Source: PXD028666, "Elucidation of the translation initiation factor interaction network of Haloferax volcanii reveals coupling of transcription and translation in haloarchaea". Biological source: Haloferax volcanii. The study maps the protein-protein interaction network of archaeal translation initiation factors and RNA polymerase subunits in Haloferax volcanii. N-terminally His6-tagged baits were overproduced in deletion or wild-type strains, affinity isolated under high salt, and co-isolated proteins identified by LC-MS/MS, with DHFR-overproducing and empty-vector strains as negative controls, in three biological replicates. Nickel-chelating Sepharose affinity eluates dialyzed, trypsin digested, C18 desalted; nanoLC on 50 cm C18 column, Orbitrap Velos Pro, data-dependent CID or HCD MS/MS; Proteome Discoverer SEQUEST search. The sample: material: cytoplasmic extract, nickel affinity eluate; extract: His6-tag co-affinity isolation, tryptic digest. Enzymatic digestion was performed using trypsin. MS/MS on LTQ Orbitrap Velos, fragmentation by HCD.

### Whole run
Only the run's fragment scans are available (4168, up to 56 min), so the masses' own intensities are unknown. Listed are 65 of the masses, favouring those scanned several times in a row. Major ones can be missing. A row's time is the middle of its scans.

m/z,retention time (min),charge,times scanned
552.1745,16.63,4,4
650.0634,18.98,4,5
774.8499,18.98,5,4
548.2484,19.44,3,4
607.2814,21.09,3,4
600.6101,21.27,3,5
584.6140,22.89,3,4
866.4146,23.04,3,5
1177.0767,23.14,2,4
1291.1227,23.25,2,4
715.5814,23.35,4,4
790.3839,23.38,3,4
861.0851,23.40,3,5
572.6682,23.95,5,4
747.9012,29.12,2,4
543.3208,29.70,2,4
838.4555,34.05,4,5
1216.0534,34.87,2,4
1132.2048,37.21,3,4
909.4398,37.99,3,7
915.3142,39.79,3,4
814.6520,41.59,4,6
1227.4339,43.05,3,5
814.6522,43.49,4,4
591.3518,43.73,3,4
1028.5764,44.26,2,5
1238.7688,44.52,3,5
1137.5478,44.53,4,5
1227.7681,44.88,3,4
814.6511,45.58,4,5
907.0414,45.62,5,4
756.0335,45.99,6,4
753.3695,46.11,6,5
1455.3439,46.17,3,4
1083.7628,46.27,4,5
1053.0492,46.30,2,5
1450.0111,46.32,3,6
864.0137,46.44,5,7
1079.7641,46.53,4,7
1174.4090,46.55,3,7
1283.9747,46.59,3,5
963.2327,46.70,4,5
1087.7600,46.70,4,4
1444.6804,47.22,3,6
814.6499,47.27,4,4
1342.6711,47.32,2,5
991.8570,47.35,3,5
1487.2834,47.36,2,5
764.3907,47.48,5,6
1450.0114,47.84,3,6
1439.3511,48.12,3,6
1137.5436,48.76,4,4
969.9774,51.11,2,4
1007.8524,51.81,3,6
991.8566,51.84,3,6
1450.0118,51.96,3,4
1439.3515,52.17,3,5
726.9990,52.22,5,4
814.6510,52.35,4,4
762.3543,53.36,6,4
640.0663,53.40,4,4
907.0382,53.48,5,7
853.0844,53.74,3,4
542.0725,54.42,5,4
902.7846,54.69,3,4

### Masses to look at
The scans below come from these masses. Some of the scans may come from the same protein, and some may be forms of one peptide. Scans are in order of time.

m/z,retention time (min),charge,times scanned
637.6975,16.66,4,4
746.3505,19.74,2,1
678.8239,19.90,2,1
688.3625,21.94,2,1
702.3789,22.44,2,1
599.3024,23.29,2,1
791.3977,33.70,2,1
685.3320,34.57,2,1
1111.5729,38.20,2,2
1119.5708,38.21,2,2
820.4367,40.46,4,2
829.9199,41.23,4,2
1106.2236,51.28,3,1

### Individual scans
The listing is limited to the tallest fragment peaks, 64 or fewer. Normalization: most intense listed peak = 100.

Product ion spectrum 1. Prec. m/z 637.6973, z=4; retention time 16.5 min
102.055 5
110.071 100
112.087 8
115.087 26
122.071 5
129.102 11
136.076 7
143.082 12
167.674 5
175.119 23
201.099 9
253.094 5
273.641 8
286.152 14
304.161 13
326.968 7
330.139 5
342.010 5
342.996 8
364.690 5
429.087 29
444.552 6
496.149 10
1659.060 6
Fragment assignments: nothing assigned
What it could be: unidentified

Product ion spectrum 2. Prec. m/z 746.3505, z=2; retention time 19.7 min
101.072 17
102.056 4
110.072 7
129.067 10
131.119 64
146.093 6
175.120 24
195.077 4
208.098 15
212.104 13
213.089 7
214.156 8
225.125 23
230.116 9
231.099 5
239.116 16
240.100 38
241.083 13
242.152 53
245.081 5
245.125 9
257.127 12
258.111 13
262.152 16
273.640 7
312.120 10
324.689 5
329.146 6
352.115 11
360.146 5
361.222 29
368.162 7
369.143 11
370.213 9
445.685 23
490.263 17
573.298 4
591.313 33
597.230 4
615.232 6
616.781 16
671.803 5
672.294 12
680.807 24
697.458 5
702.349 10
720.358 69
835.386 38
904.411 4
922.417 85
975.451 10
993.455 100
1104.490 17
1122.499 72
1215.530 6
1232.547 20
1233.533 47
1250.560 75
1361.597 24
Fragment assignments: y1 +R 175.120 | y2 +S 262.152 | y3 +V 361.222 | y4 +E 490.263 | y5 +T 591.313 | y6 +E 720.358 | y7 +D 835.386 | y8 +S 922.417 | y9 +A 993.455 | y10 +E 1122.499 | y11 +Q 1250.560 | b2 +IQ 242.152 | b3 +Q 370.213 | y2-17 245.125 | y5-18 573.298 | y6-18 702.349 | y8-18 904.411 | y9-18 975.451 | y10-18 1104.490 | y11-18 1232.547 | y11-17 1233.533 | y11-18^2+ 616.781 | y12-17 1361.597 | y12-18^2+ 680.807 | b2-17 225.125 | a2 214.156 | int(ET-18) 213.089 | int(QE-28) 230.116 | int(ET) 231.099 | int(QE-18) 240.100 | int(QQ) 257.127 | int(QE) 258.111 | int(QEA) 329.146 | int(ETE) 360.146 | imm(Q) 101.072 | imm(E) 102.056
What it could be:
1) IQQEASDETEVSR, 0.99

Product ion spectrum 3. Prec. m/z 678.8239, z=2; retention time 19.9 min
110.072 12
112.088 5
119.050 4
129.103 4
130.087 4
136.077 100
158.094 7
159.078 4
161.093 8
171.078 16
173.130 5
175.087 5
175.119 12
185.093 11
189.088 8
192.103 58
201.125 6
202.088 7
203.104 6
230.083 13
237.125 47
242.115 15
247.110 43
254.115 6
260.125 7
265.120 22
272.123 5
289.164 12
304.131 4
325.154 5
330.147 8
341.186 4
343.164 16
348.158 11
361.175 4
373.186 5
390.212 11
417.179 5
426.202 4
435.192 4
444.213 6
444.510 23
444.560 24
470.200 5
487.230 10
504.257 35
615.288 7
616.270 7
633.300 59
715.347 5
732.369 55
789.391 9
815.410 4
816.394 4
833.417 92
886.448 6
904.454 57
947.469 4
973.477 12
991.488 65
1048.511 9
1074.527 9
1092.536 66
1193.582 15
Fragment assignments: y1 +R 175.119 | y3 +GG 289.164 | y4 +T 390.212 | y5 +N 504.257 | y6 +E 633.300 | y7 +V 732.369 | y8 +T 833.417 | y9 +A 904.454 | y10 +S 991.488 | y11 +T 1092.536 | y12 +T 1193.582 | b2 +YT 265.120 | y1-17 158.094 | y4-17 373.186 | y5-17 487.230 | y6-18 615.288 | y6-17 616.270 | y7-17 715.347 | y8-18 815.410 | y8-17 816.394 | y9-18 886.448 | y9-17^2+ 444.213 | y10-18 973.477 | y11-18 1074.527 | b2-18 247.110 | b3-18 348.158 | b4-18 435.192 | a2 237.125 | int(SA) 159.078 | int(TS-28) 161.093 | int(TS-18) 171.078 | int(TV-28) 173.130 | int(TT-18) 185.093 | int(TS) 189.088 | int(TV) 201.125 | int(TT) 203.104 | int(TSA-18) 242.115 | int(TSA) 260.125 | int(VEN-18) 325.154 | int(VEN) 343.164 | int(TTSA) 361.175 | imm(R-17) 112.088 | imm(Y) 136.077
What it could be:
1) YTTSATVENTGGR, 0.99

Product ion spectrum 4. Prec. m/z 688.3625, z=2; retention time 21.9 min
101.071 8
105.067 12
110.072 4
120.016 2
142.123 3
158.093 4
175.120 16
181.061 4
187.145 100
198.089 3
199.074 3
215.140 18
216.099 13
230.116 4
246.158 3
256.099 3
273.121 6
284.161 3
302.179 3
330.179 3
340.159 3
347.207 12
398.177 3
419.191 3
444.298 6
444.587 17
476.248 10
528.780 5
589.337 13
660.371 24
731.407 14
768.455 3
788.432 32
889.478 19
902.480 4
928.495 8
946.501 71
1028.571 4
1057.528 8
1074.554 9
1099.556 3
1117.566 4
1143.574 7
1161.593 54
Fragment assignments: y1 +R 175.120 | y2 +A 246.158 | y3 +T 347.207 | y4 +E 476.248 | y5 +I 589.337 | y6 +A 660.371 | y7 +A 731.407 | y8 +G 788.432 | y9 +T 889.478 | y10 +G 946.501 | y11 +Q 1074.554 | y12 +S 1161.593 | b2 +TI 215.140 | y1-17 158.093 | y3-17 330.179 | y10-18 928.495 | y11-17 1057.528 | y11-18^2+ 528.780 | y12-18 1143.574 | b3-18 284.161 | a2 187.145 | int(SQ-18) 198.089 | int(SQ) 216.099 | int(TGA) 230.116 | int(SQG) 273.121 | imm(Q) 101.071
What it could be:
1) TISQGTGAAIETAR, 0.99

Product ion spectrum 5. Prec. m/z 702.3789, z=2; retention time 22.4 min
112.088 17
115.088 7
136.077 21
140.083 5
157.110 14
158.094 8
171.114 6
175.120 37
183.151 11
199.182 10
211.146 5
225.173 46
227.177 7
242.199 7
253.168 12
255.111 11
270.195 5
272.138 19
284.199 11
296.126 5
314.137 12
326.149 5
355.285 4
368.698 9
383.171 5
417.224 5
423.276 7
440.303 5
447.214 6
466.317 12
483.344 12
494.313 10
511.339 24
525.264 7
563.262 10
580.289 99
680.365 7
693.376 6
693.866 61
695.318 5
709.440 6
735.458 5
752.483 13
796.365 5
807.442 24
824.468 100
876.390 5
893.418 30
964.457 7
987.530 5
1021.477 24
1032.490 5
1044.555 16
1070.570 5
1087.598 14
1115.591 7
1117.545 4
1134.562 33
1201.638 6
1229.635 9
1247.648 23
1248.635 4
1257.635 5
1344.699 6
Fragment assignments: y1 +R 175.120 | y4 +GAN 417.224 | y5 +Y 580.289 | y6 +D 695.318 | y7 +T 796.365 | y8 +P 893.418 | y8^2+ 447.214 | y9 +A 964.457 | y10 +G 1021.477 | y11 +L 1134.562 | y12 +I 1247.648 | b2 +RI 270.195 | b4 +LG 440.303 | b5 +A 511.339 | b7 +PT 709.440 | b8 +D 824.468 | b9 +Y 987.530 | b10 +G 1044.555 | b11 +A 1115.591 | b12 +N 1229.635 | y1-18 157.110 | y1-17 158.094 | y2-17 272.138 | y5-17 563.262 | y8-17 876.390 | y11-17 1117.545 | b2-17 253.168 | b4-17 423.276 | b5-17 494.313 | b8-17 807.442 | a2 242.199 | a3 355.285 | a5 483.344 | a11 1087.598 | a12 1201.638 | precursor-18^2+ 693.376 | precursor-17^2+ 693.866 | int(LG) 171.114 | int(IL-28) 199.182 | int(IL) 227.177 | int(ILG) 284.199 | int(PTD-18) 296.126 | int(PTD) 314.137 | imm(R-17) 112.088 | imm(Y) 136.077
What it could be:
1) RILGAPTDYGANR, 0.90

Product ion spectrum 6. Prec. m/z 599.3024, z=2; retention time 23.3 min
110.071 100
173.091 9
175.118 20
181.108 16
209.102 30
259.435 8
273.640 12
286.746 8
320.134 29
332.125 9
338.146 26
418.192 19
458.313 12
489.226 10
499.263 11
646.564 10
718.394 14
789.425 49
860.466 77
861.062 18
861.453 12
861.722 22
Fragment assignments: y1 +R 175.118 | y4 +LVA 458.313 | y6 +ME 718.394 | y7 +A 789.425 | y8 +A 860.466 | y9^2+ +H 499.263 | b3 +EAH 338.146 | b3-18 320.134 | b8-18^2+ 418.192 | a2 173.091 | int(AH-28) 181.108 | int(AH) 209.102 | int(AME) 332.125 | imm(H) 110.071
What it could be:
1) EAHAAMELVAR, 0.90

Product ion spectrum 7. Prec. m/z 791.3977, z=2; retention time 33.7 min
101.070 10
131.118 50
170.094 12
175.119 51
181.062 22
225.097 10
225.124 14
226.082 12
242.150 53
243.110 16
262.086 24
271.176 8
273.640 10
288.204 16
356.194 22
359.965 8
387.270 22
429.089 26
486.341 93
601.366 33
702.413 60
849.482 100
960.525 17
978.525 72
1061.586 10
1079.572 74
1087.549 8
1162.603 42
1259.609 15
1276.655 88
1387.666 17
Fragment assignments: y1 +R 175.119 | y2 +L 288.204 | y3 +V 387.270 | y4 +V 486.341 | y5 +D 601.366 | y6 +T 702.413 | y7 +F 849.482 | y8 +E 978.525 | y9 +T 1079.572 | b2 +IQ 242.150 | b3 +N 356.194 | y2-17 271.176 | y10-64 1162.603 | y11-64 1276.655 | b2-17 225.124 | int(QN) 243.110 | int(NM[+15.9949]) 262.086 | imm(Q) 101.070
What it could be:
1) IQNM[+15.9949]TEFTDVVLR, 0.99

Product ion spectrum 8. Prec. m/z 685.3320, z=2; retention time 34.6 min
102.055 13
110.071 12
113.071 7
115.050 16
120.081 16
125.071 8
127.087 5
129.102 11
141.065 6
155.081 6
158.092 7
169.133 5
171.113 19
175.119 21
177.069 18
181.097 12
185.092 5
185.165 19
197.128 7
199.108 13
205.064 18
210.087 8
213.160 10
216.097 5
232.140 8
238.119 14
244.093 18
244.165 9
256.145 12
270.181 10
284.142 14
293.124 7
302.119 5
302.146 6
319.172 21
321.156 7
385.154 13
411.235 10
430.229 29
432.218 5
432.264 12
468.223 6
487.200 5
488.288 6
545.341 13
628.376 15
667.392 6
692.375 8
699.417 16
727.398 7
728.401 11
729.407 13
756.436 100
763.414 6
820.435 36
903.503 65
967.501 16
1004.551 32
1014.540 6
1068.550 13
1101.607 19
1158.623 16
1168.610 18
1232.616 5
Fragment assignments: y1 +R 175.119 | y2 +G 232.140 | y3 +S 319.172 | y5 +LL 545.341 | y6 +M[+15.9949] 692.375 | y7 +A 763.414 | y8 +G 820.435 | y9 +F 967.501 | y10 +T 1068.550 | b2 +M[+15.9949]G 205.064 | b3 +P 302.119 | y1-17 158.092 | y3-17 302.146 | y6-64 628.376 | y7-64 699.417 | y8-64 756.436 | y9-64 903.503 | y10-64 1004.551 | y11-64 1101.607 | y12-64 1158.623 | b2-64 141.065 | b3-64 238.119 | b4-18 385.154 | a2 177.069 | imm(F) 120.081
What it could be:
1) M[+15.9949]GPTFGAM[+15.9949]LLSGR, 0.99

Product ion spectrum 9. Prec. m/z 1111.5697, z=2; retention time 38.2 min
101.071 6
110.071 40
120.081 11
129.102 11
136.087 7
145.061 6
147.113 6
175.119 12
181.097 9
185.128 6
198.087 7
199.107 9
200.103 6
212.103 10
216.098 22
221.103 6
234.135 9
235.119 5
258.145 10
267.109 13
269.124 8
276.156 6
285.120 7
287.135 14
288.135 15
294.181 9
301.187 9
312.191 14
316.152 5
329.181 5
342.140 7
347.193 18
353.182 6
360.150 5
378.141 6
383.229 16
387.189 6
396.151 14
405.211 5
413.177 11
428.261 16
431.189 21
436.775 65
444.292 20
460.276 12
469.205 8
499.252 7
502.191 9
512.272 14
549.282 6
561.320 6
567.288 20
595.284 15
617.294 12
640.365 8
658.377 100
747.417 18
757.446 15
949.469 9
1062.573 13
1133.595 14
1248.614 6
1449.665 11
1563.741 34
Fragment assignments: y1 +K 147.113 | y2 +E 276.156 | y3 +A 347.193 | y4 +L 460.276 | y5 +T 561.320 | y6 +P 658.377 | y7 +V 757.446 | y10 +GTF 1062.573 | b2 +GS 145.061 | b4 +SQ 360.150 | b5 +A 431.189 | y1-18 129.102 | y2-18 258.145 | y3-18 329.181 | y6-18 640.365 | b4-18 342.140 | b5-18 413.177 | int(SQA-18) 269.124 | int(SQA) 287.135 | int(GMV) 288.135 | int(PTL-18) 294.181 | int(PTL) 312.191 | int(VTD) 316.152 | int(PTLA) 383.229 | int(TDIG) 387.189 | int(GTFV) 405.211 | int(PTLAE) 512.272 | imm(Q) 101.071 | imm(F) 120.081
What it could be:
1) GSSQAIGMVTDIGTFVPTLAEK, 0.99

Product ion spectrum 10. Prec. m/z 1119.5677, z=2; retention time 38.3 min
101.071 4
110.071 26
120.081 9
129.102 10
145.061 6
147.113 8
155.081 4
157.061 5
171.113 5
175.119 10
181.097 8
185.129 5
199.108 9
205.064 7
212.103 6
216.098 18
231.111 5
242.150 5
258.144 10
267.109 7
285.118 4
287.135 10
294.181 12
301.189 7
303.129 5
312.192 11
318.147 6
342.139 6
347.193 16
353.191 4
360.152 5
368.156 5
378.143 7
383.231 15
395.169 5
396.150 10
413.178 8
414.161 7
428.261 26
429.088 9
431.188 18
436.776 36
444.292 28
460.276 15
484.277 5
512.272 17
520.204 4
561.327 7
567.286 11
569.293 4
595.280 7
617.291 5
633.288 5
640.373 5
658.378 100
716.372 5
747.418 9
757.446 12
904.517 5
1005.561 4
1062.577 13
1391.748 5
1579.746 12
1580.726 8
Relative to scan 9, the neutral mass is about 16.00 Da heavier. Recurring here: scan 9's b5, y1, y3, y4, y5, y6, y7 and y10.
Fragment assignments: y1 +K 147.113 | y3 +AE 347.193 | y4 +L 460.276 | y5 +T 561.327 | y6 +P 658.378 | y7 +V 757.446 | y8 +F 904.517 | y9 +T 1005.561 | y10 +G 1062.577 | y13 +TDI 1391.748 | b2 +GS 145.061 | b4 +SQ 360.152 | b5 +A 431.188 | y1-18 129.102 | y2-18 258.144 | y6-18 640.373 | b4-18 342.139 | b5-18 413.178 | b5-17 414.161 | int(AIG) 242.150 | int(SSQ-18) 285.118 | int(SQA) 287.135 | int(PTL-18) 294.181 | int(SSQ) 303.129 | int(PTL) 312.192 | int(IGM[+15.9949]) 318.147 | int(PTLA) 383.231 | int(PTLAE) 512.272 | imm(Q) 101.071 | imm(F) 120.081
What it could be:
1) GSSQAIGM[+15.9949]VTDIGTFVPTLAEK, 0.99

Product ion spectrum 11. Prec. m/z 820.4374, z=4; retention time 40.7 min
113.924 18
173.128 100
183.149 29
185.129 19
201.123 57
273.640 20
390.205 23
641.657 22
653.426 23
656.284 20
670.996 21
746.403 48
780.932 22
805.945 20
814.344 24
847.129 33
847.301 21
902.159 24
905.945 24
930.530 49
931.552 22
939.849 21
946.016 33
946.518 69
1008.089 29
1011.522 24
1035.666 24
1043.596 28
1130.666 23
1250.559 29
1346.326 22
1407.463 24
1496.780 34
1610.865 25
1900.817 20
Fragment assignments: y4 390.205 | y8 746.403 | y10 +AI 930.530 | y11 +I 1043.596 | y12 +S 1130.666 | y16 1496.780 | y20^2+ 946.016 | b2 +SL 201.123 | a2 173.128 | y20^2+ 13C 946.518
What it could be:
1) SLADAVSTALAEGTTPLALGGDHSIAIGSLVGSAR, 0.60
2) something unlisted, 0.40

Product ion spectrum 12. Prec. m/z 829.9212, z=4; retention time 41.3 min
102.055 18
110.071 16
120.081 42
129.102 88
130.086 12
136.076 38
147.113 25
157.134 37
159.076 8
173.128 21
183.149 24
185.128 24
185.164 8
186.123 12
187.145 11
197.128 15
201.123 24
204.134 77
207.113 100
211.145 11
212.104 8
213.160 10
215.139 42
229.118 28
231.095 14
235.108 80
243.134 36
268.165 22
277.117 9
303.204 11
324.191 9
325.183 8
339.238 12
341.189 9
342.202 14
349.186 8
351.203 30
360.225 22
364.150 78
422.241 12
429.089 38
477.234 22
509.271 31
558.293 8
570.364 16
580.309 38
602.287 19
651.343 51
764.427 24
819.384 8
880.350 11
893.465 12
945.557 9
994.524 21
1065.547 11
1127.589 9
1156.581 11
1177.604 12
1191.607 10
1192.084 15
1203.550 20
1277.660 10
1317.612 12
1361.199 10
Fragment assignments: y1 +K 147.113 | y2 +G 204.134 | y3 +F 351.203 | y4 +A 422.241 | y5 +S 509.271 | y6 +A 580.309 | y7 +A 651.343 | y8 +L 764.427 | y9 +E 893.465 | y10 +T 994.524 | y11 +A 1065.547 | b2 +SF 235.108 | b3 +E 364.150 | b4 +L 477.234 | y1-18 129.102 | y1-17 130.086 | y2-18 186.123 | y23-17^2+ 1191.607 | b5-18 558.293 | a2 207.113 | int(LA-28) 157.134 | int(AS) 159.076 | int(PI-28) 183.149 | int(LA) 185.128 | int(LV-28) 185.164 | int(TL-28) 187.145 | int(TL-18) 197.128 | int(VE-28) 201.123 | int(PI) 211.145 | int(NP) 212.104 | int(LV) 213.160 | int(TL) 215.139 | int(VE) 229.118 | int(EL) 243.134 | int(FE) 277.117 | int(ELV-18) 324.191 | int(ELV) 342.202 | imm(E) 102.055 | imm(H) 110.071 | imm(F) 120.081
What it could be:
1) SFELVEVNPILDEHNETATLATELAASAFGK, 0.90

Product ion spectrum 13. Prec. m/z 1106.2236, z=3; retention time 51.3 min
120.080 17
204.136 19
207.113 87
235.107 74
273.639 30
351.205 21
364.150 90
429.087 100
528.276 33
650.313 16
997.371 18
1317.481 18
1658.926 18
The same neutral mass as scan 12, in a different charge state, but 10 min later. The peaks in common include scan 12's b2, b3, y2 and y3.
Fragment assignments: y2 +GK 204.136 | y3 +F 351.205 | b2 +SF 235.107 | b3 +E 364.150 | a2 207.113 | imm(F) 120.080
What it could be:
1) SFELVEVNPILDEHNETATLATELAASAFGK, 0.60
2) something unlisted, 0.40

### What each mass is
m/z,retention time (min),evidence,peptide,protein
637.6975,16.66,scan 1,unlabelled,-
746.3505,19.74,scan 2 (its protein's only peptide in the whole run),IQQEASDETEVSR,pan1 (rests on one peptide)
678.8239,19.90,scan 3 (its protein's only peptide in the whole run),YTTSATVENTGGR,PGF-pre-PGF domain-containing protein (A0A8T5CXH3) (rests on one peptide)
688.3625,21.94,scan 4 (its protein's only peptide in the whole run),TISQGTGAAIETAR,HVO_1888 (rests on one peptide)
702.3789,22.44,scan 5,RILGAPTDYGANR,rocF
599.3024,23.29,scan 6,EAHAAMELVAR,rocF
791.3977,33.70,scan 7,IQNM[+15.9949]TEFTDVVLR,thi4
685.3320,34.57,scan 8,M[+15.9949]GPTFGAM[+15.9949]LLSGR,thi4
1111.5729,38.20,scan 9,GSSQAIGMVTDIGTFVPTLAEK,Ornithine cyclodeaminase (A0A8T5BWY1)
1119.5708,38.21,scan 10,GSSQAIGM[+15.9949]VTDIGTFVPTLAEK,Ornithine cyclodeaminase (A0A8T5BWY1)
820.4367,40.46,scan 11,SLADAVSTALAEGTTPLALGGDHSIAIGSLVGSAR (uncertain),"rocF, if the peptide is right"
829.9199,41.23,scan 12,SFELVEVNPILDEHNETATLATELAASAFGK,rocF
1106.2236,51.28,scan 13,SFELVEVNPILDEHNETATLATELAASAFGK (uncertain),"rocF, if the peptide is right"

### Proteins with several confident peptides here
- Scans 5, 6 and 12: 3 peptides of Arginase (rocF, D4GZ04). These scans cover residues 6-18, 250-260 and 266-296 of its 299 residues. Scans 11 and 13 may belong here too.
- Scans 7 and 8: 2 peptides of Thiamine thiazole synthase (thi4, D4GSS5). These scans cover residues 129-141 and 268-280 of its 307 residues.